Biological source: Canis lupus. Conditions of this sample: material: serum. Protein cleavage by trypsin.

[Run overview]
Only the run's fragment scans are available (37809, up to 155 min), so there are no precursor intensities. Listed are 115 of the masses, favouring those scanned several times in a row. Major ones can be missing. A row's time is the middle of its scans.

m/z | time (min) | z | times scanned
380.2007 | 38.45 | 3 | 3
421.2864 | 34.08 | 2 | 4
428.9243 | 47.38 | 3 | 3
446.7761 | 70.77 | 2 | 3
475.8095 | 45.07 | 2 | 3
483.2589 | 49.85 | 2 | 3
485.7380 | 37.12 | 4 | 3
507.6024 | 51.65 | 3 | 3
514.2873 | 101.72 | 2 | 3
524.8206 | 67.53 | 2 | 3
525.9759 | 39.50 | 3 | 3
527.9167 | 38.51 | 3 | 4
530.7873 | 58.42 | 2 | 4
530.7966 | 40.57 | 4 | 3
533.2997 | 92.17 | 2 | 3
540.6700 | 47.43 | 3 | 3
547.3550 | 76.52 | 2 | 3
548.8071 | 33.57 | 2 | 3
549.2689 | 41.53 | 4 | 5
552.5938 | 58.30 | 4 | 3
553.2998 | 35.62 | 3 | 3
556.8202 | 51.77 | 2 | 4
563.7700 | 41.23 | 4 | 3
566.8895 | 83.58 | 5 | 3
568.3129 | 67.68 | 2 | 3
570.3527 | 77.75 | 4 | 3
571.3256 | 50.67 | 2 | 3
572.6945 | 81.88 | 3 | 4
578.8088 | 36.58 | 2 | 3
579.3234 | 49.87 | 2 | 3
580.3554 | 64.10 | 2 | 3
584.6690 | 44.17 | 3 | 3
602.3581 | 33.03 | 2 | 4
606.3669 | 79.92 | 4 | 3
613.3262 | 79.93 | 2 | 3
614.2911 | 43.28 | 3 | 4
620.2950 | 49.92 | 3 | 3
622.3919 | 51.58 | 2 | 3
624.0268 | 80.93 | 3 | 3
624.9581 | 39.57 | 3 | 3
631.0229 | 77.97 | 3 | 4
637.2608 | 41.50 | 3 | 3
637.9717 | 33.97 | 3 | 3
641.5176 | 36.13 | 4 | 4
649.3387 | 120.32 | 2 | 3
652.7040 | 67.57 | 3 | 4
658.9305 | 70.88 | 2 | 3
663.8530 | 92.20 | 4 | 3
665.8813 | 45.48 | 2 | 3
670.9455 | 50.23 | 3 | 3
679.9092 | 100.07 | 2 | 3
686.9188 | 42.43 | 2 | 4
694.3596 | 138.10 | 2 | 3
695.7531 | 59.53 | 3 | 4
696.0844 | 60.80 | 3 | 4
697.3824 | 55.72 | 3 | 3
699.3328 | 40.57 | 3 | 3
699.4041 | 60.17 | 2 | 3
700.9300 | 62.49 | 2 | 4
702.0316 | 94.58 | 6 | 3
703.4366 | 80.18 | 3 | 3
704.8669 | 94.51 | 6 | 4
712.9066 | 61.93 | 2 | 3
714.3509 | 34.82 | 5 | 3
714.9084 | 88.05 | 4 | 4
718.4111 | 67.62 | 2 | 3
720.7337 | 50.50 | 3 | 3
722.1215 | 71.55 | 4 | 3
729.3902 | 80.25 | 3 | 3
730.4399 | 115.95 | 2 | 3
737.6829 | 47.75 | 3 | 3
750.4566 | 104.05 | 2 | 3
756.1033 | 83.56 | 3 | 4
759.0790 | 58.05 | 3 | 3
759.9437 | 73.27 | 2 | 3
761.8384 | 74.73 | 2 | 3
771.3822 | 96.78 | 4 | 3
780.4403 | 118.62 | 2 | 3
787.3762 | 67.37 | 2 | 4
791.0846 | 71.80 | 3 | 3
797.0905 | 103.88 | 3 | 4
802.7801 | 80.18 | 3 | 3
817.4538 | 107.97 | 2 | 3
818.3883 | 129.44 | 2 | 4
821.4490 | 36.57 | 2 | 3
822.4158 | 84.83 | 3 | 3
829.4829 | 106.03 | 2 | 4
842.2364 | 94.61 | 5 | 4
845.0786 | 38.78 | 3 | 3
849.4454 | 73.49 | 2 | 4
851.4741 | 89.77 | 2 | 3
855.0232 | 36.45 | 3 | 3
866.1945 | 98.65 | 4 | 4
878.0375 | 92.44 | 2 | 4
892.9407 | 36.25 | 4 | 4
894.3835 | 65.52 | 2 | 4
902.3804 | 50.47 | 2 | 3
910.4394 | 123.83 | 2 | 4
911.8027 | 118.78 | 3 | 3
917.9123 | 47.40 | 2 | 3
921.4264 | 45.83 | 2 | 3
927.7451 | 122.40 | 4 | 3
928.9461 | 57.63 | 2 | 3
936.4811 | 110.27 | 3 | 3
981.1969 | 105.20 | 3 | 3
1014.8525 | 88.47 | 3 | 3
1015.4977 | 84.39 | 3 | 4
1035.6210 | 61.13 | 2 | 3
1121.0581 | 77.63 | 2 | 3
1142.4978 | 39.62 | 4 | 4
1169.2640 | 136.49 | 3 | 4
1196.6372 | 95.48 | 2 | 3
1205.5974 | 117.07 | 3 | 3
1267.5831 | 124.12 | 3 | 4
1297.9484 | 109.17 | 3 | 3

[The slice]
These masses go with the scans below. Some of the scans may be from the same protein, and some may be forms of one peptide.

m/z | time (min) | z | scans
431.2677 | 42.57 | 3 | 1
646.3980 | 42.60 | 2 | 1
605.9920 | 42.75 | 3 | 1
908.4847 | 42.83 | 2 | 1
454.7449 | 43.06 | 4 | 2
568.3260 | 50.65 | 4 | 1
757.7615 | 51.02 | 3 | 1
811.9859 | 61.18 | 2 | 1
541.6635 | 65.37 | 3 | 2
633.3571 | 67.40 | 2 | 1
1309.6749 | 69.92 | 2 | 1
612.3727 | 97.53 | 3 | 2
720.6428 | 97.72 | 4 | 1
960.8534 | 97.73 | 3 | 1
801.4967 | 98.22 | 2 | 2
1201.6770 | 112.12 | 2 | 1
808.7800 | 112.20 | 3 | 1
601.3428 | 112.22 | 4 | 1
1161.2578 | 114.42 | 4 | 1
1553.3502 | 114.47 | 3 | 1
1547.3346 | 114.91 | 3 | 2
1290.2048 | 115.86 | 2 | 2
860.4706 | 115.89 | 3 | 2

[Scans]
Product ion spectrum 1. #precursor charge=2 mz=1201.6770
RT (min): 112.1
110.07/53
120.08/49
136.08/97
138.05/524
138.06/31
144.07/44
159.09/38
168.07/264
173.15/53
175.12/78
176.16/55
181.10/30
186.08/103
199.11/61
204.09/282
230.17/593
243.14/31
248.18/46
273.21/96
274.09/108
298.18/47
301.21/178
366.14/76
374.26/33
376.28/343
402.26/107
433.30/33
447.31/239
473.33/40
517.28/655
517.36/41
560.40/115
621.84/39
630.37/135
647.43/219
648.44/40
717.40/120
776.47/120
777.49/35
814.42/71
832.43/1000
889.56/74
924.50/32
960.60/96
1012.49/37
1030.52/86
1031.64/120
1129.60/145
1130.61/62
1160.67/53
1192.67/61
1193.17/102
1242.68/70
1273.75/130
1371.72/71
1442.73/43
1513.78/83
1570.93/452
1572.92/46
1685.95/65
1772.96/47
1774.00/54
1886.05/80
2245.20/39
Peptide: [+229.1629]-ATDLSDPTVLEAALESLAK[+229.1629], 99%
Protein: a variant or close relative of Histidine-rich glycoprotein (FETUB, A0A8C0NY37)
Peak annotations:
m/z 181.10: PT-H2O internal
m/z 199.11: PT internal
m/z 230.17: whole tag
m/z 243.14: LE internal
m/z 273.21: a1
m/z 298.18: PTV internal
m/z 301.21: b1
m/z 374.26: a2
m/z 376.28: y1
m/z 402.26: b2
m/z 447.31: y2
m/z 517.28: b3
m/z 560.40: y3
m/z 630.37: b4
m/z 647.43: y4
m/z 717.40: b5
m/z 776.47: y5
m/z 814.42: b6-H2O
m/z 832.43: b6
m/z 889.56: y6
m/z 960.60: y7
m/z 1030.52: b8
m/z 1031.64: y8
m/z 1129.60: b9
m/z 1160.67: y9
m/z 1192.67: parent-H2O++
m/z 1193.17: parent-NH3++
m/z 1242.68: b10
m/z 1273.75: y10
m/z 1371.72: b11
m/z 1513.78: b13
m/z 1570.93: y13
m/z 1685.95: y14
m/z 1772.96: y15
m/z 1886.05: y16

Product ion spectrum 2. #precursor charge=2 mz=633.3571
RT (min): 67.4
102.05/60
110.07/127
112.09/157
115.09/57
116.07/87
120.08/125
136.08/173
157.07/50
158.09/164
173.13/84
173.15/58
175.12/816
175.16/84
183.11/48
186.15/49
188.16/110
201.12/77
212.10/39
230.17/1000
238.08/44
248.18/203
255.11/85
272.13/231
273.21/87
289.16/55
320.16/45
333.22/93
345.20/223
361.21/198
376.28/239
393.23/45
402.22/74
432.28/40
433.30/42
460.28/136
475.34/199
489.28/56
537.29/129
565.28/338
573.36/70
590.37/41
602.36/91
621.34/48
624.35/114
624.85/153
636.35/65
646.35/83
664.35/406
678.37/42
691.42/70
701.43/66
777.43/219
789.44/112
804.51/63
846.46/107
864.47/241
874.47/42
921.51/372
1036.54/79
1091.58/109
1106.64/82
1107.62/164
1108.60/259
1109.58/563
Peptide: [+229.1629]-DGYVLSLNR, 99%
Protein: Histidine-rich glycoprotein (FETUB, A0A8C0NY37)
Peak annotations:
m/z 112.09: immonium R-NH3
m/z 136.08: immonium Y
m/z 158.09: y1-NH3
m/z 173.13: LS-CO internal
m/z 175.12: y1
m/z 183.11: LS-H2O internal
m/z 201.12: LS internal
m/z 230.17: whole tag
m/z 272.13: y2-NH3
m/z 289.16: y2
m/z 320.16: GYV internal
m/z 345.20: b1
m/z 402.22: b2
m/z 489.28: y4
m/z 537.29: a3
m/z 565.28: b3
m/z 602.36: y5
m/z 624.35: parent-H2O++
m/z 624.85: parent-NH3++
m/z 664.35: b4
m/z 701.43: y6
m/z 777.43: b5
m/z 846.46: b6-H2O
m/z 864.47: b6
m/z 921.51: y8

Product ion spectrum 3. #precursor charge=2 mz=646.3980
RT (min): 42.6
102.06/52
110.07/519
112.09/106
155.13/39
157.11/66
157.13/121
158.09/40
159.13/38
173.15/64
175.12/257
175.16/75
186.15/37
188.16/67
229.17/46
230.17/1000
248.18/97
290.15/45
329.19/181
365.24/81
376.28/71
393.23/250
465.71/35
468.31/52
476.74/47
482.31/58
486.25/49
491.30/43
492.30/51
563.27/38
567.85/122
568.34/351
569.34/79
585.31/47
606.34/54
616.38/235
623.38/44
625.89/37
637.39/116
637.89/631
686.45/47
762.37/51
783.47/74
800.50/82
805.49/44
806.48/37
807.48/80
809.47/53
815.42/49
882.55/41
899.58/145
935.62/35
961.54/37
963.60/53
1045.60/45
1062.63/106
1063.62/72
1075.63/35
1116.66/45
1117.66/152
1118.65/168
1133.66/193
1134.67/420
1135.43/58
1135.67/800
Peptide: [+229.1629]-YVNK[+229.1629]PGR, 95%
Protein: Histidine-rich glycoprotein (FETUB, A0A8C0NY37)
Peak annotations:
m/z 112.09: immonium R-NH3
m/z 157.11: y1-H2O
m/z 158.09: y1-NH3
m/z 175.12: y1
m/z 230.17: whole tag
m/z 329.19: y3
m/z 365.24: a1
m/z 393.23: b1
m/z 482.31: b4++
m/z 492.30: b2
m/z 606.34: b3
m/z 637.39: parent-H2O++
m/z 637.89: parent-NH3++
m/z 686.45: y4
m/z 783.47: y5-NH3
m/z 800.50: y5
m/z 882.55: y6-NH3
m/z 899.58: y6
m/z 963.60: b4
m/z 1117.66: b6
m/z 1118.65: b6 isotope

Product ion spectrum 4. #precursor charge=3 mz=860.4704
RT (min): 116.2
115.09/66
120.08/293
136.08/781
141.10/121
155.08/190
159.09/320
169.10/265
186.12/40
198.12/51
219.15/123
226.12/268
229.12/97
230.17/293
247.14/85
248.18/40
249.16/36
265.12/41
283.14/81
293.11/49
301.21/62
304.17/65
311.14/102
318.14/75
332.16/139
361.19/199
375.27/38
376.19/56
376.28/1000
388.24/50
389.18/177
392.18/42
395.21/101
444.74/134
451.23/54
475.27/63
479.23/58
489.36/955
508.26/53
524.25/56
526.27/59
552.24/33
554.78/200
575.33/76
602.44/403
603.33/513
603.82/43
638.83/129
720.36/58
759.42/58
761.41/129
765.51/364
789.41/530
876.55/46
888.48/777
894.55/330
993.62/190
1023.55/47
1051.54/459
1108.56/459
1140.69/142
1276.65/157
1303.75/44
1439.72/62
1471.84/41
Peptide: [+229.1629]-ASSQWVYGPAYFVEYLIK[+229.1629], 99%
Protein: Histidine-rich glycoprotein (FETUB, A0A8C0NY37)
Peak annotations:
m/z 120.08: immonium F
m/z 136.08: immonium Y
m/z 141.10: PA-CO internal
m/z 155.08: GP internal
m/z 159.09: immonium W
m/z 169.10: PA internal
m/z 219.15: FV-CO internal
m/z 226.12: GPA internal
m/z 229.12: VE internal
m/z 230.17: whole tag
m/z 247.14: FV internal
m/z 265.12: EY-CO internal
m/z 283.14: YF-CO internal
m/z 293.11: EY internal
m/z 301.21: b1
m/z 311.14: YF internal
m/z 318.14: YGP internal
m/z 332.16: PAY internal
m/z 376.19: FVE internal
m/z 376.28: y1
m/z 388.24: b2
m/z 389.18: YGPA internal
m/z 392.18: VEY internal
m/z 475.27: b3
m/z 479.23: PAYF internal
m/z 489.36: y2
m/z 575.33: a4
m/z 602.44: y3
m/z 603.33: b4
m/z 761.41: a5
m/z 765.51: y4
m/z 789.41: b5
m/z 888.48: b6
m/z 894.55: y5
m/z 993.62: y6
m/z 1023.55: a7
m/z 1051.54: b7
m/z 1108.56: b8
m/z 1140.69: y7
m/z 1276.65: b10
m/z 1303.75: y8
m/z 1439.72: b11
m/z 1471.84: y10

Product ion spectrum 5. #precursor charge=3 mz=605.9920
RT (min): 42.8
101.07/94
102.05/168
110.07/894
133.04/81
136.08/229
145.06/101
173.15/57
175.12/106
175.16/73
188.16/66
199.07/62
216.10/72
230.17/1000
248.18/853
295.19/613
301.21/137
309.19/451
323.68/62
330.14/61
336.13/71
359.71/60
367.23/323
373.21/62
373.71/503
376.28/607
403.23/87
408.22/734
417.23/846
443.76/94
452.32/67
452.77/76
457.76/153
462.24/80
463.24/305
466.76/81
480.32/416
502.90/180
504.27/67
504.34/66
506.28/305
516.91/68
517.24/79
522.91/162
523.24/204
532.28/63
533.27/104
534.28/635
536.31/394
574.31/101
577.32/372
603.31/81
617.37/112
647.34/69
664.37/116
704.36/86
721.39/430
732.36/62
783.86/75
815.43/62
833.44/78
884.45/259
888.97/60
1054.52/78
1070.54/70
Peptide: [+229.1629]-HLHESVYGQC[+57.0215]K[+229.1629], 99%
Protein: Histidine-rich glycoprotein (FETUB, A0A8C0NY37)
Peak annotations:
m/z 101.07: immonium Q
m/z 102.05: immonium E
m/z 110.07: immonium H
m/z 133.04: immonium C(cam)
m/z 136.08: immonium Y
m/z 230.17: whole tag
m/z 309.19: b3++
m/z 367.23: b1
m/z 373.71: b4++
m/z 376.28: y1
m/z 408.22: b5-H2O++
m/z 417.23: b5++
m/z 452.32: a2
m/z 457.76: b6-H2O++
m/z 466.76: b6++
m/z 480.32: b2
m/z 536.31: y2
m/z 617.37: b3
m/z 647.34: y3-NH3
m/z 664.37: y3
m/z 704.36: y4-NH3
m/z 721.39: y4
m/z 815.43: b5-H2O
m/z 833.44: b5
m/z 884.45: y5

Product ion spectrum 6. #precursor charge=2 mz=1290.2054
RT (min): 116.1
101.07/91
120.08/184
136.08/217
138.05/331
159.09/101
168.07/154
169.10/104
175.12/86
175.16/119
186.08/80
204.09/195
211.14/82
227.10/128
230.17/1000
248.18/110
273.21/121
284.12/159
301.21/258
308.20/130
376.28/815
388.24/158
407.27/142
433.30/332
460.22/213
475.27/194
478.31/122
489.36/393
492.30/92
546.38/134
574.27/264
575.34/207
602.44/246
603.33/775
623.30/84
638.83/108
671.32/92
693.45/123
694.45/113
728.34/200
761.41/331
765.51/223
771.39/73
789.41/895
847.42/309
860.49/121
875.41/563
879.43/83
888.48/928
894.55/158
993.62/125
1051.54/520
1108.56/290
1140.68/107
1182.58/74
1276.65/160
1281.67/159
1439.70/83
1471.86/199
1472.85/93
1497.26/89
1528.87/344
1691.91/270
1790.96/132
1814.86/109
Same neutral mass as scan 4, at another charge and at about the same time. The peaks in common include that scan's b10, y1, y2, y3, y4, y5, y6 and y7.
Peptide: [+229.1629]-ASSQWVYGPAYFVEYLIK[+229.1629], 99%
Protein: Histidine-rich glycoprotein (FETUB, A0A8C0NY37)
Peak annotations:
m/z 101.07: immonium Q
m/z 120.08: immonium F
m/z 136.08: immonium Y
m/z 159.09: immonium W
m/z 169.10: PA internal
m/z 230.17: whole tag
m/z 273.21: a1
m/z 301.21: b1
m/z 376.28: y1
m/z 388.24: b2
m/z 475.27: b3
m/z 489.36: y2
m/z 602.44: y3
m/z 603.33: b4
m/z 761.41: a5
m/z 765.51: y4
m/z 771.39: b5-H2O
m/z 789.41: b5
m/z 860.49: a6
m/z 888.48: b6
m/z 894.55: y5
m/z 993.62: y6
m/z 1051.54: b7
m/z 1108.56: b8
m/z 1140.68: y7
m/z 1276.65: b10
m/z 1281.67: parent-NH3++
m/z 1528.87: y11
m/z 1691.91: y12

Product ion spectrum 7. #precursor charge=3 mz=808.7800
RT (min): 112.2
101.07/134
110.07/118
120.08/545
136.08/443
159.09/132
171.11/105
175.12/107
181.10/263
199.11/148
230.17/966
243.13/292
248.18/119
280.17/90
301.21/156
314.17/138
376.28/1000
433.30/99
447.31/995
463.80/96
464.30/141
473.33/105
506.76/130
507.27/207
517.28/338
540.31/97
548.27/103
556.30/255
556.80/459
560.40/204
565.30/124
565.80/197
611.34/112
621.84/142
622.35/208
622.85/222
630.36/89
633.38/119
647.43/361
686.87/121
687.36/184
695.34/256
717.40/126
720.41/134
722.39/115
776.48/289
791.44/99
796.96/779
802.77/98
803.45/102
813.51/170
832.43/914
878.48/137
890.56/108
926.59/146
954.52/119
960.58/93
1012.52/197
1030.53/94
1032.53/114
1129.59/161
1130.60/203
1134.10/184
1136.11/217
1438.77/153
Relative to scan 1, this peptide measures about 21.98 Da heavier. Recurring here: scan 1's b8, b9, y1, y2, y3, y4, y5 and y7.
Peptide: [+229.1629]-ATDLSDPTVLEAALESLAK[+229.1629] with a sodium ion in place of a proton (+21.982 Da); the site is not settled, 90%
Protein: a variant or close relative of Histidine-rich glycoprotein (FETUB, A0A8C0NY37)
Peak annotations:
m/z 171.11: PT-CO internal
m/z 181.10: PT-H2O internal
m/z 199.11: PT internal
m/z 230.17: whole tag
m/z 243.13: LE internal
m/z 301.21: b1
m/z 314.17: ALE internal
m/z 376.28: y1
m/z 447.31: y2
m/z 517.28: b3
m/z 560.40: y3
m/z 630.36: b4
m/z 647.43: y4
m/z 717.40: b5
m/z 776.48: y5
m/z 796.96: y13++
m/z 802.77: parent-H2O+++
m/z 832.43: b6
m/z 954.52: y16++
m/z 960.58: y7
m/z 1012.52: b8-H2O
m/z 1030.53: b8
m/z 1129.59: b9
m/z 1130.60: b9 isotope

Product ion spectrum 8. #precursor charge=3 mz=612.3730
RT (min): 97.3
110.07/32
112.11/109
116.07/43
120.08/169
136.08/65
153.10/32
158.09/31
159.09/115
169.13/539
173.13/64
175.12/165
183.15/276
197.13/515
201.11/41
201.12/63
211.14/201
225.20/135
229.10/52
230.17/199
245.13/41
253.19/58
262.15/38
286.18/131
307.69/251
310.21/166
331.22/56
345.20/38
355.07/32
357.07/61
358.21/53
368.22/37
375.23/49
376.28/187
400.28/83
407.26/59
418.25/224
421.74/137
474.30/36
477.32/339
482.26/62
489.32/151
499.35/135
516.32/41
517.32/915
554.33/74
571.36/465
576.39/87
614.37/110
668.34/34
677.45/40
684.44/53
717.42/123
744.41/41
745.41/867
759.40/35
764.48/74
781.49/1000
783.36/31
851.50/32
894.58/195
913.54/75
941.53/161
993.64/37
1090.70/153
Peptide: [+229.1629]-TSVPMPVLPLPVLSR, 99%
Protein: Histidine-rich glycoprotein (FETUB, A0A8C0NY37)
Peak annotations:
m/z 158.09: y1-NH3
m/z 169.13: VP-CO internal
m/z 173.13: LS-CO internal
m/z 175.12: y1
m/z 183.15: LP-CO internal
m/z 197.13: VP internal
m/z 201.11: PM-CO internal
m/z 201.12: LS internal
m/z 211.14: LP internal
m/z 229.10: PM internal
m/z 230.17: whole tag
m/z 245.13: y2-NH3
m/z 262.15: y2
m/z 286.18: y5++
m/z 310.21: PVL internal
m/z 331.22: b1
m/z 358.21: y3-NH3
m/z 375.23: y3
m/z 407.26: PVLP internal
m/z 418.25: b2
m/z 474.30: y4
m/z 489.32: a3
m/z 517.32: b3
m/z 554.33: y5-NH3
m/z 571.36: y5
m/z 614.37: b4
m/z 684.44: y6
m/z 717.42: a5
m/z 745.41: b5
m/z 781.49: y7
m/z 894.58: y8
m/z 913.54: a7
m/z 941.53: b7
m/z 993.64: y9
m/z 1090.70: y10

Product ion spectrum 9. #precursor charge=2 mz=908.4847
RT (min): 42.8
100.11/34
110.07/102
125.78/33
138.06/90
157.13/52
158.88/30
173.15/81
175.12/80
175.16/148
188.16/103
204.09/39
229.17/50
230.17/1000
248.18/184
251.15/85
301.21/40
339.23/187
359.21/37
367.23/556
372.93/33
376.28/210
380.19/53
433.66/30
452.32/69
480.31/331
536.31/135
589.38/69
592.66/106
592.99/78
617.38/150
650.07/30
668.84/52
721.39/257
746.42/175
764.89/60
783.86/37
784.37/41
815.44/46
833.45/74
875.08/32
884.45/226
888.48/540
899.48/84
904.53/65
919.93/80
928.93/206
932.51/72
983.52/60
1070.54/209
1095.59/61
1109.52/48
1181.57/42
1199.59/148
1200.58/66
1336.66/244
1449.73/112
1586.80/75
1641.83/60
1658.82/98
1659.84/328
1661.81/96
Same neutral mass as scan 5, in a different charge state and at about the same time. Shared peaks include scan 5's b1, b2, b3, b5, y1, y2, y4 and y5.
Peptide: [+229.1629]-HLHESVYGQC[+57.0215]K[+229.1629], 99%
Protein: Histidine-rich glycoprotein (FETUB, A0A8C0NY37)
Peak annotations:
m/z 110.07: immonium H
m/z 230.17: whole tag
m/z 251.15: LH internal
m/z 339.23: a1
m/z 367.23: b1
m/z 376.28: y1
m/z 452.32: a2
m/z 480.31: b2
m/z 536.31: y2
m/z 589.38: a3
m/z 617.38: b3
m/z 668.84: y9++
m/z 721.39: y4
m/z 746.42: b4
m/z 815.44: b5-H2O
m/z 833.45: b5
m/z 884.45: y5
m/z 899.48: parent-H2O++
m/z 904.53: a6
m/z 932.51: b6
m/z 983.52: y6
m/z 1070.54: y7
m/z 1095.59: b7
m/z 1181.57: y8-H2O
m/z 1199.59: y8
m/z 1336.66: y9
m/z 1449.73: y10

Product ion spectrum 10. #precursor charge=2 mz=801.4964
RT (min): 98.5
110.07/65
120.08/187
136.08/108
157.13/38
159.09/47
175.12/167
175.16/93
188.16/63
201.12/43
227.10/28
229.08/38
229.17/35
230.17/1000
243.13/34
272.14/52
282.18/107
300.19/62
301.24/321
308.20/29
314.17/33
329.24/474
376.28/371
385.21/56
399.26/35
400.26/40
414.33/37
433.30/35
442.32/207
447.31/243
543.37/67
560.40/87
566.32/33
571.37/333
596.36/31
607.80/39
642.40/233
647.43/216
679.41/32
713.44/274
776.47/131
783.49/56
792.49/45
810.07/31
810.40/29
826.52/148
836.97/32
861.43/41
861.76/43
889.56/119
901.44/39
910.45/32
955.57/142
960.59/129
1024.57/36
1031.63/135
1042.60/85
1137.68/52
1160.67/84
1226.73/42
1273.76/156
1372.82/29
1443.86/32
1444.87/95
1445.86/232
Compared with scan 1, this peptide measures about 800.36 Da lighter. Recurring here: scan 1's y3, y4, y5, y6, y7, y8, y9 and y10. Moved by the same mass: that scan's b9 to 329.24 (b1 here), b10 to 442.32 (b2 here), b11 to 571.37 (b3 here).
Peptide: [+229.1629]-VLEAALESLAK[+229.1629], 99%
Protein: Histidine-rich glycoprotein (FETUB, A0A8C0NY37)
Peak annotations:
m/z 201.12: SL internal
m/z 230.17: whole tag
m/z 243.13: LE internal
m/z 301.24: a1
m/z 314.17: LEA internal
m/z 329.24: b1
m/z 376.28: y1
m/z 414.33: a2
m/z 442.32: b2
m/z 447.31: y2
m/z 543.37: a3
m/z 560.40: y3
m/z 571.37: b3
m/z 642.40: b4
m/z 647.43: y4
m/z 713.44: b5
m/z 776.47: y5
m/z 792.49: parent-H2O++
m/z 826.52: b6
m/z 889.56: y6
m/z 955.57: b7
m/z 960.59: y7
m/z 1031.63: y8
m/z 1042.60: b8
m/z 1137.68: b9-H2O
m/z 1160.67: y9
m/z 1226.73: b10
m/z 1273.76: y10

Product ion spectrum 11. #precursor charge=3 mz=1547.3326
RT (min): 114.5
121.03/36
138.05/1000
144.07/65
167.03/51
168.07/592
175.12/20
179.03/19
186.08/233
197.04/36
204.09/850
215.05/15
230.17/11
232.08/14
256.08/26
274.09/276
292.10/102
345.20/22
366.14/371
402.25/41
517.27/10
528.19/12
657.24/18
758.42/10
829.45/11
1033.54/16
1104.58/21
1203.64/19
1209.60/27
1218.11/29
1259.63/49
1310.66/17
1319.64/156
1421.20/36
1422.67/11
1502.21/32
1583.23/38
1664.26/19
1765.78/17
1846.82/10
Peptide: [+229.1629]-DC[+57.0215]N[+2204.7724]NSGILEVAGFALQDINR, 90%
Protein: Histidine-rich glycoprotein (FETUB, A0A8C0NY37)
Peak annotations:
m/z 138.05: HexNAc fragment oxonium
m/z 144.07: HexNAc fragment oxonium
m/z 168.07: HexNAc-2H2O oxonium
m/z 175.12: y1
m/z 186.08: HexNAc-H2O oxonium
m/z 204.09: HexNAc oxonium
m/z 230.17: whole tag
m/z 274.09: NeuAc-H2O oxonium
m/z 292.10: NeuAc oxonium
m/z 345.20: b1
m/z 366.14: HexHexNAc oxonium
m/z 402.25: y3
m/z 517.27: y4
m/z 528.19: Hex2HexNAc oxonium
m/z 657.24: HexHexNAcNeuAc oxonium
m/z 758.42: y6
m/z 829.45: y7
m/z 1033.54: y9
m/z 1104.58: y10
m/z 1203.64: y11
m/z 1218.11: Y0++
m/z 1319.64: Y1++
m/z 1421.20: Y2++
m/z 1502.21: Y3++
m/z 1664.26: Y5++

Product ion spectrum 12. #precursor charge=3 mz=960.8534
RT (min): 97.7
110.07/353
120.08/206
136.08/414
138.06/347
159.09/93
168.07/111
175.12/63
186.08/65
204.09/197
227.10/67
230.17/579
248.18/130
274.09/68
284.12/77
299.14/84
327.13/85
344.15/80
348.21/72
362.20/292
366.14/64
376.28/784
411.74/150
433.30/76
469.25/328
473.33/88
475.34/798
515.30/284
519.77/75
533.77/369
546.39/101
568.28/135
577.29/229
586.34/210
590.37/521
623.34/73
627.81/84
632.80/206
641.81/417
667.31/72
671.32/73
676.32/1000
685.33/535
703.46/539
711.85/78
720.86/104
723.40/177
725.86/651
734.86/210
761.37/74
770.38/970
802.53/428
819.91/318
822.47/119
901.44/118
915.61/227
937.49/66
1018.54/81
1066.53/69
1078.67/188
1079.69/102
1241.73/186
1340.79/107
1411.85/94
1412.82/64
Peptide: [+229.1629]-VADAHVDESESVAVYYLVLDVK[+229.1629] picked at isotope +1, 99%
Protein: a variant or close relative of Histidine-rich glycoprotein (FETUB, A0A8C0NY37)
Peak annotations:
m/z 110.07: immonium H
m/z 136.08: immonium Y
m/z 230.17: whole tag
m/z 299.14: YY-CO internal
m/z 327.13: YY internal
m/z 344.15: VDE internal
m/z 362.20: b5++
m/z 376.28: y1
m/z 411.74: b6++
m/z 469.25: b7++
m/z 475.34: y2
m/z 515.30: b3
m/z 533.77: b8++
m/z 568.28: b9-H2O++
m/z 577.29: b9++
m/z 586.34: b4
m/z 590.37: y3
m/z 632.80: b10-H2O++
m/z 641.81: b10++
m/z 676.32: b11-H2O++
m/z 685.33: b11++
m/z 703.46: y4
m/z 723.40: b5
m/z 725.86: b12-H2O++
m/z 734.86: b12++
m/z 761.37: b13-H2O++
m/z 770.38: b13++
m/z 802.53: y5
m/z 819.91: b14++
m/z 822.47: b6
m/z 901.44: b15++
m/z 915.61: y6
m/z 937.49: b7
m/z 1066.53: b8
m/z 1078.67: y7
m/z 1241.73: y8
m/z 1340.79: y9
m/z 1411.85: y10

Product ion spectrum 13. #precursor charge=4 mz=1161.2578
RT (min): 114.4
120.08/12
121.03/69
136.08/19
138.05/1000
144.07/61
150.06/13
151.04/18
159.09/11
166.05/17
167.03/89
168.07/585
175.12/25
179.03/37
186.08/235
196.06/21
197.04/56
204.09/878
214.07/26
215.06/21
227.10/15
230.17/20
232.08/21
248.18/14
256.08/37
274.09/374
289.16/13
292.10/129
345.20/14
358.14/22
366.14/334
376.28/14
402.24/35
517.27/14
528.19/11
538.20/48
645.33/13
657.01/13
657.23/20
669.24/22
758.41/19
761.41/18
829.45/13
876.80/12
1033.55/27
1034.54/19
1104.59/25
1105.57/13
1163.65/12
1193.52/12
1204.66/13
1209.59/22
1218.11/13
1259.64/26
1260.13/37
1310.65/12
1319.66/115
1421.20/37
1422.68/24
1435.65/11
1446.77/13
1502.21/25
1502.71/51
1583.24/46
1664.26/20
Peptide: [+229.1629]-DC[+57.0215]N[+2204.7724]NSGILEVAGFALQDINR picked at isotope +2, 90%
Protein: Histidine-rich glycoprotein (FETUB, A0A8C0NY37)
Peak annotations:
m/z 120.08: immonium F
m/z 138.05: HexNAc fragment oxonium
m/z 144.07: HexNAc fragment oxonium
m/z 168.07: HexNAc-2H2O oxonium
m/z 175.12: y1
m/z 186.08: HexNAc-H2O oxonium
m/z 204.09: HexNAc oxonium
m/z 230.17: whole tag
m/z 274.09: NeuAc-H2O oxonium
m/z 289.16: y2
m/z 292.10: NeuAc oxonium
m/z 345.20: b1
m/z 366.14: HexHexNAc oxonium
m/z 402.24: y3
m/z 517.27: y4
m/z 528.19: Hex2HexNAc oxonium
m/z 645.33: y5
m/z 657.23: HexHexNAcNeuAc oxonium
m/z 758.41: y6
m/z 829.45: y7
m/z 1033.55: y9
m/z 1104.59: y10
m/z 1218.11: Y0++
m/z 1319.66: Y1++
m/z 1421.20: Y2++
m/z 1502.21: Y3++
m/z 1502.71: Y3++ isotope
m/z 1583.24: Y4++
m/z 1664.26: Y5++

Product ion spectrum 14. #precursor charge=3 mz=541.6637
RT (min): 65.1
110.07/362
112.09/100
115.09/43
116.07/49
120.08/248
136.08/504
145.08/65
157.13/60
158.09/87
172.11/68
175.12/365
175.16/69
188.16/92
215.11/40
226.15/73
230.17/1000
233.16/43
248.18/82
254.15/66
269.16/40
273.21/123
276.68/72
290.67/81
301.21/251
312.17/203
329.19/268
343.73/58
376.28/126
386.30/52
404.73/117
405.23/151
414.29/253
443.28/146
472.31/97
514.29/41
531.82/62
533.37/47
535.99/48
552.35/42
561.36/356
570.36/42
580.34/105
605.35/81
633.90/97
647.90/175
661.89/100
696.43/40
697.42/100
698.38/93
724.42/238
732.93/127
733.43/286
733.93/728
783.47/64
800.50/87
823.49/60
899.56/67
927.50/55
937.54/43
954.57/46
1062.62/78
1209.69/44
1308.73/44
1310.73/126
Relative to scan 3, the neutral mass is about 331.19 Da heavier. Recurring here: scan 3's y1, y3, y5 and y6. Shifted by that mass, divided by the ion's charge: that scan's b1 to 724.42 (b4 here), b2 to 823.49 (b5 here), b3 to 937.54 (b6 here), b4++ to 647.90 (b7++ here).
Peptide: [+229.1629]-ALFYVNK[+229.1629]PGR, 99%
Protein: Histidine-rich glycoprotein (FETUB, A0A8C0NY37)
Peak annotations:
m/z 112.09: immonium R-NH3
m/z 120.08: immonium F
m/z 136.08: immonium Y
m/z 158.09: y1-NH3
m/z 175.12: y1
m/z 215.11: y2-NH3
m/z 230.17: whole tag
m/z 273.21: a1
m/z 301.21: b1
m/z 312.17: y3-NH3
m/z 329.19: y3
m/z 343.73: y4++
m/z 386.30: a2
m/z 414.29: b2
m/z 472.31: NK[+229.1629] internal
m/z 531.82: y7++
m/z 533.37: a3
m/z 535.99: parent-NH3+++
m/z 561.36: b3
m/z 605.35: y8++
m/z 647.90: b7++
m/z 661.89: y9++
m/z 696.43: b8++
m/z 724.42: b4
m/z 783.47: y5-NH3
m/z 800.50: y5
m/z 823.49: b5
m/z 899.56: y6
m/z 937.54: b6
m/z 1062.62: y7
m/z 1209.69: y8

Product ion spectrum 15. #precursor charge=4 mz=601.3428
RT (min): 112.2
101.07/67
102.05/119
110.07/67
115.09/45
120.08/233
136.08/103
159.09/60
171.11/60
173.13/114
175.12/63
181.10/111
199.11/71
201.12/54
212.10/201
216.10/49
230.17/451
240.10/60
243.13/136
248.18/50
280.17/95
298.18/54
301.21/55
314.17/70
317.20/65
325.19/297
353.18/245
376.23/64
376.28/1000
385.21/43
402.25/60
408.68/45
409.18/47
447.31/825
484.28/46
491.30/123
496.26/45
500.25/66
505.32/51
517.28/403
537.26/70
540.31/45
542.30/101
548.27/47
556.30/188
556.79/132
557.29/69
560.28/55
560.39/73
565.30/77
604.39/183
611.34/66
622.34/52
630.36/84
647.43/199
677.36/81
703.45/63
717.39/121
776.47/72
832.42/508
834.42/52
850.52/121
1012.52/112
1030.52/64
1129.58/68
Same neutral mass as scan 1, in a different charge state and at about the same time. Recurring here: that scan's b6, b8, b9, y1, y2, y3, y4 and y5.
Peptide: [+229.1629]-ATDLSDPTVLEAALESLAK[+229.1629], 99%
Protein: a variant or close relative of Histidine-rich glycoprotein (FETUB, A0A8C0NY37)
Peak annotations:
m/z 102.05: immonium E
m/z 171.11: PT-CO internal
m/z 173.13: LS-CO internal
m/z 181.10: PT-H2O internal
m/z 199.11: PT internal
m/z 201.12: LS internal
m/z 230.17: whole tag
m/z 243.13: LE internal
m/z 280.17: PTV-H2O internal
m/z 298.18: PTV internal
m/z 301.21: b1
m/z 314.17: LEA internal
m/z 376.28: y1
m/z 385.21: LEAA internal
m/z 402.25: b2
m/z 447.31: y2
m/z 517.28: b3
m/z 560.39: y3
m/z 611.34: PTVLEA internal
m/z 630.36: b4
m/z 647.43: y4
m/z 717.39: b5
m/z 776.47: y5
m/z 832.42: b6
m/z 1012.52: b8-H2O
m/z 1030.52: b8
m/z 1129.58: b9

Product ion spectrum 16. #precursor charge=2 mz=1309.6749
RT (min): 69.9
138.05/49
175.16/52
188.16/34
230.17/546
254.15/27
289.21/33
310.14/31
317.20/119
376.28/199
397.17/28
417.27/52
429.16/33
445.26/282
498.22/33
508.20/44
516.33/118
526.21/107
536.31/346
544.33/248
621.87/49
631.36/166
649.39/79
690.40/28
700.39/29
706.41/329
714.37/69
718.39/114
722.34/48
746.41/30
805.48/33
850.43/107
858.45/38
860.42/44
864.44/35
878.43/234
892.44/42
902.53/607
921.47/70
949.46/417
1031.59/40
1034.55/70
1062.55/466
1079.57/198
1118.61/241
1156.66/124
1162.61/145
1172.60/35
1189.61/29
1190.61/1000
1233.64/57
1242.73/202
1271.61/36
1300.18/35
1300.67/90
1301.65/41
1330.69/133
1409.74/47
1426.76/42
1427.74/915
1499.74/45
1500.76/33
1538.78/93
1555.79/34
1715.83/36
Peptide: [+229.1629]-SQVSSC[+57.0215]ALQPPDSEPVGIC[+57.0215]K[+229.1629] picked at isotope +1, 99%
Protein: a variant or close relative of Histidine-rich glycoprotein (FETUB, A0A8C0NY37)
Peak annotations:
m/z 230.17: whole tag
m/z 254.15: PVG internal
m/z 289.21: a1
m/z 310.14: PPD internal
m/z 317.20: b1
m/z 376.28: y1
m/z 397.17: PPDS internal
m/z 417.27: a2
m/z 429.16: PDSE internal
m/z 445.26: b2
m/z 516.33: a3
m/z 526.21: PPDSE internal
m/z 536.31: y2
m/z 544.33: b3
m/z 631.36: b4
m/z 649.39: y3
m/z 690.40: a5
m/z 700.39: b5-H2O
m/z 706.41: y4
m/z 714.37: y11++
m/z 718.39: b5
m/z 805.48: y5
m/z 850.43: a6
m/z 860.42: b6-H2O
m/z 878.43: b6
m/z 902.53: y6
m/z 921.47: a7
m/z 949.46: b7
m/z 1031.59: y7
m/z 1034.55: a8
m/z 1062.55: b8
m/z 1118.61: y8
m/z 1162.61: a9
m/z 1172.60: b9-H2O
m/z 1190.61: b9
m/z 1233.64: y9
m/z 1300.67: parent-NH3++
m/z 1330.69: y10
m/z 1409.74: y11-H2O
m/z 1427.74: y11
m/z 1499.74: b12
m/z 1538.78: y12-NH3
m/z 1555.79: y12

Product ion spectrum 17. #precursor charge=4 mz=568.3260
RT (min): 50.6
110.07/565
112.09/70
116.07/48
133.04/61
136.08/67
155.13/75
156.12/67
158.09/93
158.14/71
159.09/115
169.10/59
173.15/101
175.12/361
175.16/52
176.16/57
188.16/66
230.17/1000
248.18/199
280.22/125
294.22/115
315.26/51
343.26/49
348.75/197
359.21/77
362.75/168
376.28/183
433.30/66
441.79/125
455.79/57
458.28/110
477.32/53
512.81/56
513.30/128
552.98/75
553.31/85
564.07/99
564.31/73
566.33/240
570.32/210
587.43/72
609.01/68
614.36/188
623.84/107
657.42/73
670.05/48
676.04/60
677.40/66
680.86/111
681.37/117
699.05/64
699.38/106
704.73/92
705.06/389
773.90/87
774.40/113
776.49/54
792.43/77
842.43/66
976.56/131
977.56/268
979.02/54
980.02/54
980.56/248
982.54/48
Peptide: [+229.1629]-K[+229.1629]HWNDC[+57.0215]K[+229.1629]PALSAR, 99%
Protein: Histidine-rich glycoprotein (FETUB, A0A8C0NY37)
Peak annotations:
m/z 110.07: immonium H
m/z 112.09: immonium R-NH3
m/z 133.04: immonium C(cam)
m/z 158.09: y1-NH3
m/z 159.09: immonium W
m/z 175.12: y1
m/z 230.17: whole tag
m/z 294.22: b1++
m/z 362.75: b2++
m/z 455.79: b3++
m/z 512.81: b4++
m/z 552.98: b7+++
m/z 553.31: b7+++ isotope
m/z 564.07: parent-NH3++++
m/z 566.33: y8++
m/z 570.32: b5++
m/z 587.43: b1
m/z 609.01: b9+++
m/z 614.36: y6
m/z 623.84: y9++
m/z 680.86: y10++
m/z 681.37: y10++ isotope
m/z 773.90: y11++
m/z 774.40: y11++ isotope
m/z 842.43: y12++

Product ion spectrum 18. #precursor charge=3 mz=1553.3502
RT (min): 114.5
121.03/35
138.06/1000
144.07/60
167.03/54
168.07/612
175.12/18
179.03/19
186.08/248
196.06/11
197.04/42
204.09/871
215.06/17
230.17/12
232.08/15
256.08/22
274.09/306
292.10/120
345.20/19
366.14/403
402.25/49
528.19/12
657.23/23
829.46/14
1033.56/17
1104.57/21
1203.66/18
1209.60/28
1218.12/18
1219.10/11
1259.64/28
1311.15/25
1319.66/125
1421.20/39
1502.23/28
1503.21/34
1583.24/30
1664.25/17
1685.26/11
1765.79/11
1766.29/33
Peptide: [+229.1629]-DC[+57.0215]NNSGILEVAGFALQDINR carrying about 2223 Da of N-glycan of unsettled composition, 90%
Protein: Histidine-rich glycoprotein (FETUB, A0A8C0NY37)
Peak annotations:
m/z 138.06: HexNAc fragment oxonium
m/z 144.07: HexNAc fragment oxonium
m/z 168.07: HexNAc-2H2O oxonium
m/z 175.12: y1
m/z 186.08: HexNAc-H2O oxonium
m/z 204.09: HexNAc oxonium
m/z 230.17: whole tag
m/z 345.20: b1
m/z 366.14: HexHexNAc oxonium
m/z 402.25: y3
m/z 528.19: Hex2HexNAc oxonium
m/z 829.46: y7
m/z 1033.56: y9
m/z 1104.57: y10
m/z 1203.66: y11
m/z 1218.12: Y0++
m/z 1319.66: Y1++
m/z 1421.20: Y2++
m/z 1502.23: Y3++
m/z 1583.24: Y4++
m/z 1664.25: Y5++

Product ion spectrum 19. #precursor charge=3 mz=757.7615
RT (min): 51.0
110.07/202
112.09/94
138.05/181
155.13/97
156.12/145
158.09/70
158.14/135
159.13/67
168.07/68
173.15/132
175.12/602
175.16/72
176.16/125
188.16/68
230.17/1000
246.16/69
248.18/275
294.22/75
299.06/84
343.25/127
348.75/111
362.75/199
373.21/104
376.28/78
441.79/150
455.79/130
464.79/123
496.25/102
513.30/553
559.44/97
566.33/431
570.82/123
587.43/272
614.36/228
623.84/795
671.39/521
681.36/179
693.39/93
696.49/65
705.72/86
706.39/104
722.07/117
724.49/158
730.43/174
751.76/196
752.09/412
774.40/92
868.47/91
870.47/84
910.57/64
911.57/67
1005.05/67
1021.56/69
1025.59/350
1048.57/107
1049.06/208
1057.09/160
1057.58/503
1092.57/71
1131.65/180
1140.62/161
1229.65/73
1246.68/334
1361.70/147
Against scan 17, this peptide measures about 0.99 Da heavier. Recurring here: that scan's b1, b1++, b2++, b3++, y1, y6, y8++ and y9++. Moved by the same mass, divided by the ion's charge: scan 17's b4++ to 513.30, b5++ to 570.82, y10++ to 681.36, y11++ to 774.40.
Peptide: [+229.1629]-K[+229.1629]HWN[+0.9840]DC[+57.0215]K[+229.1629]PALSAR, 99%
Protein: Histidine-rich glycoprotein (FETUB, A0A8C0NY37)
Peak annotations:
m/z 110.07: immonium H
m/z 112.09: immonium R-NH3
m/z 158.09: y1-NH3
m/z 175.12: y1
m/z 230.17: whole tag
m/z 246.16: y2
m/z 294.22: b1++
m/z 362.75: b2++
m/z 455.79: b3++
m/z 513.30: b4++
m/z 559.44: a1
m/z 566.33: y8++
m/z 570.82: b5++
m/z 587.43: b1
m/z 614.36: y6
m/z 623.84: y9++
m/z 681.36: y10++
m/z 696.49: a2
m/z 724.49: b2
m/z 751.76: parent-H2O+++
m/z 752.09: parent-NH3+++
m/z 774.40: y11++
m/z 910.57: b3
m/z 911.57: b3 isotope
m/z 1005.05: b11-NH3++
m/z 1025.59: b4
m/z 1131.65: y8
m/z 1140.62: b5
m/z 1229.65: y9-NH3
m/z 1246.68: y9
m/z 1361.70: y10

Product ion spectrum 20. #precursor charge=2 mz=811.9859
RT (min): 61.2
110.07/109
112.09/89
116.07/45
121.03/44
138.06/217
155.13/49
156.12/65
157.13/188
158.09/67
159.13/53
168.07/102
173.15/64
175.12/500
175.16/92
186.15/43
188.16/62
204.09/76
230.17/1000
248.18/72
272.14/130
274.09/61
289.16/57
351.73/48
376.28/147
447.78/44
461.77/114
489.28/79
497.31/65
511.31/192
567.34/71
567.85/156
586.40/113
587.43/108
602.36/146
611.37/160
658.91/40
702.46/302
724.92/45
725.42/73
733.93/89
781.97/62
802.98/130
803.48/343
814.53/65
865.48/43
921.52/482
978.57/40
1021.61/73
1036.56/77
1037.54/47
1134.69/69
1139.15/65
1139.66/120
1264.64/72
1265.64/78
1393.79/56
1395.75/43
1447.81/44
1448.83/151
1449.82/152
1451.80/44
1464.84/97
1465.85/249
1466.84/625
Relative to scan 2, the neutral mass is about 357.26 Da heavier. Shared peaks include scan 2's y1, y2, y4, y5 and y8. Moved by the same mass: that scan's b1 to 702.46 (b2 here), b4 to 1021.61 (b5 here), b5 to 1134.69 (b6 here).
Peptide: [+229.1629]-K[+229.1629]DGYVLSLNR, 99%
Protein: Histidine-rich glycoprotein (FETUB, A0A8C0NY37)
Peak annotations:
m/z 112.09: immonium R-NH3
m/z 158.09: y1-NH3
m/z 175.12: y1
m/z 230.17: whole tag
m/z 272.14: y2-NH3
m/z 289.16: y2
m/z 489.28: y4
m/z 511.31: b5++
m/z 567.85: b6++
m/z 587.43: b1
m/z 602.36: y5
m/z 611.37: b7++
m/z 658.91: b8-H2O++
m/z 702.46: b2
m/z 724.92: b9++
m/z 725.42: b9++ isotope
m/z 802.98: parent-H2O++
m/z 803.48: parent-NH3++
m/z 921.52: y8
m/z 1021.61: b5
m/z 1134.69: b6

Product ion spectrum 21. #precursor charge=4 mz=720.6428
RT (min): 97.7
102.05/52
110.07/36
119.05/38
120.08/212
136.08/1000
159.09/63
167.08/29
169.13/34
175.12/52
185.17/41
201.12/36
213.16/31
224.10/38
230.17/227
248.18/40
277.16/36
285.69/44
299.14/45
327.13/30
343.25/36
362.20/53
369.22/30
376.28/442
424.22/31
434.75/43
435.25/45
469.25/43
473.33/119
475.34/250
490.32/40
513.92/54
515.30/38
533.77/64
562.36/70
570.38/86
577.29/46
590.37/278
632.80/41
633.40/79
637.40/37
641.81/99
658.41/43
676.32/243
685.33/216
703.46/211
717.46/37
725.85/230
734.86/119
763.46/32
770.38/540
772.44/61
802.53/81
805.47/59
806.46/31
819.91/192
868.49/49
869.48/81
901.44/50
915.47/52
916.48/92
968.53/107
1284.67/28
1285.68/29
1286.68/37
Peptide: [+229.1629]-VADAHVDESESVAVYYLVLDVK[+229.1629], 99%
Protein: a variant or close relative of Histidine-rich glycoprotein (FETUB, A0A8C0NY37)
Peak annotations:
m/z 102.05: immonium E
m/z 110.07: immonium H
m/z 136.08: immonium Y
m/z 185.17: LV-CO internal
m/z 213.16: LV internal
m/z 230.17: whole tag
m/z 277.16: YL internal
m/z 299.14: YY-CO internal
m/z 327.13: YY internal
m/z 362.20: b5++
m/z 376.28: y1
m/z 469.25: b7++
m/z 475.34: y2
m/z 515.30: b3
m/z 533.77: b8++
m/z 577.29: b9++
m/z 590.37: y3
m/z 632.80: b10-H2O++
m/z 641.81: b10++
m/z 676.32: b11-H2O++
m/z 685.33: b11++
m/z 703.46: y4
m/z 725.85: b12-H2O++
m/z 734.86: b12++
m/z 770.38: b13++
m/z 802.53: y5
m/z 819.91: b14++
m/z 901.44: b15++

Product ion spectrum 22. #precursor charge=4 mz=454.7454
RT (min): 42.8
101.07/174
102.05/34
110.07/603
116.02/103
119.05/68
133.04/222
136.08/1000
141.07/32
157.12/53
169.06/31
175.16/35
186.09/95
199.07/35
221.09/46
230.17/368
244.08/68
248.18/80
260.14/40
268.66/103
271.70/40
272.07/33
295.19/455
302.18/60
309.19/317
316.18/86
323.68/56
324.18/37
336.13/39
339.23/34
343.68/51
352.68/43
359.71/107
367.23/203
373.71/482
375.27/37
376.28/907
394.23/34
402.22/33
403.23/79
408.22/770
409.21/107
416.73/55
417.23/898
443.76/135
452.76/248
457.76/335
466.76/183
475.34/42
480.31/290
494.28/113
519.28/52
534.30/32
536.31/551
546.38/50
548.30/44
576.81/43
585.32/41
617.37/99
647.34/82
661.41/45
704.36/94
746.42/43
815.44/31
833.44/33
Same neutral mass as scan 5, in a different charge state and at about the same time. Recurring here: that scan's b3, b3++, b4++, b5, b5++, b6++, y1 and y2.
Peptide: [+229.1629]-HLHESVYGQC[+57.0215]K[+229.1629], 99%
Protein: Histidine-rich glycoprotein (FETUB, A0A8C0NY37)
Peak annotations:
m/z 101.07: immonium Q
m/z 102.05: immonium E
m/z 110.07: immonium H
m/z 133.04: immonium C(cam)
m/z 136.08: immonium Y
m/z 186.09: GQ internal
m/z 221.09: YG internal
m/z 230.17: whole tag
m/z 260.14: y2-NH3++
m/z 268.66: y2++
m/z 309.19: b3++
m/z 324.18: y3-NH3++
m/z 339.23: a1
m/z 352.68: y4-NH3++
m/z 367.23: b1
m/z 373.71: b4++
m/z 376.28: y1
m/z 408.22: b5-H2O++
m/z 417.23: b5++
m/z 457.76: b6-H2O++
m/z 466.76: b6++
m/z 480.31: b2
m/z 519.28: y2-NH3
m/z 536.31: y2
m/z 548.30: b7++
m/z 576.81: b8++
m/z 617.37: b3
m/z 647.34: y3-NH3
m/z 704.36: y4-NH3
m/z 746.42: b4
m/z 815.44: b5-H2O
m/z 833.44: b5

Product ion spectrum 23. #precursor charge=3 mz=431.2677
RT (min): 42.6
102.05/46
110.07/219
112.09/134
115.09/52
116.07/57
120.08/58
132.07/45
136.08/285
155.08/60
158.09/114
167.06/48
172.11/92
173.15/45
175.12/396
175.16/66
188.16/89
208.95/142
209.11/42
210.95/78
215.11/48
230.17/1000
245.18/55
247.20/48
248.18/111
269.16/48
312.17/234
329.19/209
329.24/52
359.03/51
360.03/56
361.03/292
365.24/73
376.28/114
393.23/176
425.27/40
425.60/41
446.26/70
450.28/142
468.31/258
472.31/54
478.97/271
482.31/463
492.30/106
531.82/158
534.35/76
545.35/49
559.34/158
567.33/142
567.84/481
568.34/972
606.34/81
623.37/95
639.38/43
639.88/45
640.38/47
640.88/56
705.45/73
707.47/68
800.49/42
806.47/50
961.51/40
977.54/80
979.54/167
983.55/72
Same neutral mass as scan 3, at another charge and at about the same time. Recurring here: scan 3's b1, b2, b3, b4++, y1, y3 and y5.
Peptide: [+229.1629]-YVNK[+229.1629]PGR, 95%
Protein: Histidine-rich glycoprotein (FETUB, A0A8C0NY37)
Peak annotations:
m/z 112.09: immonium R-NH3
m/z 136.08: immonium Y
m/z 158.09: y1-NH3
m/z 175.12: y1
m/z 215.11: y2-NH3
m/z 230.17: whole tag
m/z 312.17: y3-NH3
m/z 329.19: y3
m/z 365.24: a1
m/z 393.23: b1
m/z 425.27: parent-H2O+++
m/z 425.60: parent-NH3+++
m/z 450.28: y6++
m/z 482.31: b4++
m/z 492.30: b2
m/z 559.34: b6++
m/z 606.34: b3
m/z 800.49: y5

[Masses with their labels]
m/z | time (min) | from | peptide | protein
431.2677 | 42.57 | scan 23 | [+229.1629]-YVNK[+229.1629]PGR | FETUB
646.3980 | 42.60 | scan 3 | [+229.1629]-YVNK[+229.1629]PGR | FETUB
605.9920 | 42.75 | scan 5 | [+229.1629]-HLHESVYGQC[+57.0215]K[+229.1629] | FETUB
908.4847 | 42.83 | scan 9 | [+229.1629]-HLHESVYGQC[+57.0215]K[+229.1629] | FETUB
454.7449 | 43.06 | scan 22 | [+229.1629]-HLHESVYGQC[+57.0215]K[+229.1629] | FETUB
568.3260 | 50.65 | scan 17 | [+229.1629]-K[+229.1629]HWNDC[+57.0215]K[+229.1629]PALSAR | FETUB
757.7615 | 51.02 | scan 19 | [+229.1629]-K[+229.1629]HWN[+0.9840]DC[+57.0215]K[+229.1629]PALSAR | FETUB
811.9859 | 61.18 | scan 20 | [+229.1629]-K[+229.1629]DGYVLSLNR | FETUB
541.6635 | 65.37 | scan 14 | [+229.1629]-ALFYVNK[+229.1629]PGR | FETUB
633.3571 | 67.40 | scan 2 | [+229.1629]-DGYVLSLNR | FETUB
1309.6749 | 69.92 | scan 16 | [+229.1629]-SQVSSC[+57.0215]ALQPPDSEPVGIC[+57.0215]K[+229.1629] picked at isotope +1 | a variant or close relative of FETUB
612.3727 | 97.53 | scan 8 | [+229.1629]-TSVPMPVLPLPVLSR | FETUB
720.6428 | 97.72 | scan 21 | [+229.1629]-VADAHVDESESVAVYYLVLDVK[+229.1629] | a variant or close relative of FETUB
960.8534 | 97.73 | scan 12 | [+229.1629]-VADAHVDESESVAVYYLVLDVK[+229.1629] picked at isotope +1 | a variant or close relative of FETUB
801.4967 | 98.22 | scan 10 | [+229.1629]-VLEAALESLAK[+229.1629] | FETUB
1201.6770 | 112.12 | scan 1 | [+229.1629]-ATDLSDPTVLEAALESLAK[+229.1629] | a variant or close relative of FETUB
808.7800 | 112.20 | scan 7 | [+229.1629]-ATDLSDPTVLEAALESLAK[+229.1629] with a sodium ion in place of a proton (+21.982 Da) (unlocalised) | a variant or close relative of FETUB
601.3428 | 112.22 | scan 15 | [+229.1629]-ATDLSDPTVLEAALESLAK[+229.1629] | a variant or close relative of FETUB
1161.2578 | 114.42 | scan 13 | [+229.1629]-DC[+57.0215]N[+2204.7724]NSGILEVAGFALQDINR picked at isotope +2 | FETUB
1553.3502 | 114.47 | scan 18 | [+229.1629]-DC[+57.0215]NNSGILEVAGFALQDINR, glycosylated (about 2223 Da of glycan, composition uncertain) | FETUB
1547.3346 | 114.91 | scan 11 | [+229.1629]-DC[+57.0215]N[+2204.7724]NSGILEVAGFALQDINR | FETUB
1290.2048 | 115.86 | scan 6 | [+229.1629]-ASSQWVYGPAYFVEYLIK[+229.1629] | FETUB
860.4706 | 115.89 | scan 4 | [+229.1629]-ASSQWVYGPAYFVEYLIK[+229.1629] | FETUB

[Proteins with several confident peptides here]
- Scans 1, 2, 3, 4, 5, 6, 7, 8, 9, 10, 11, 12, 13, 14, 15, 16, 17, 18, 19, 20, 21, 22 and 23: 13 peptides of Histidine-rich glycoprotein (FETUB, A0A8C0NY37) or of its close relatives.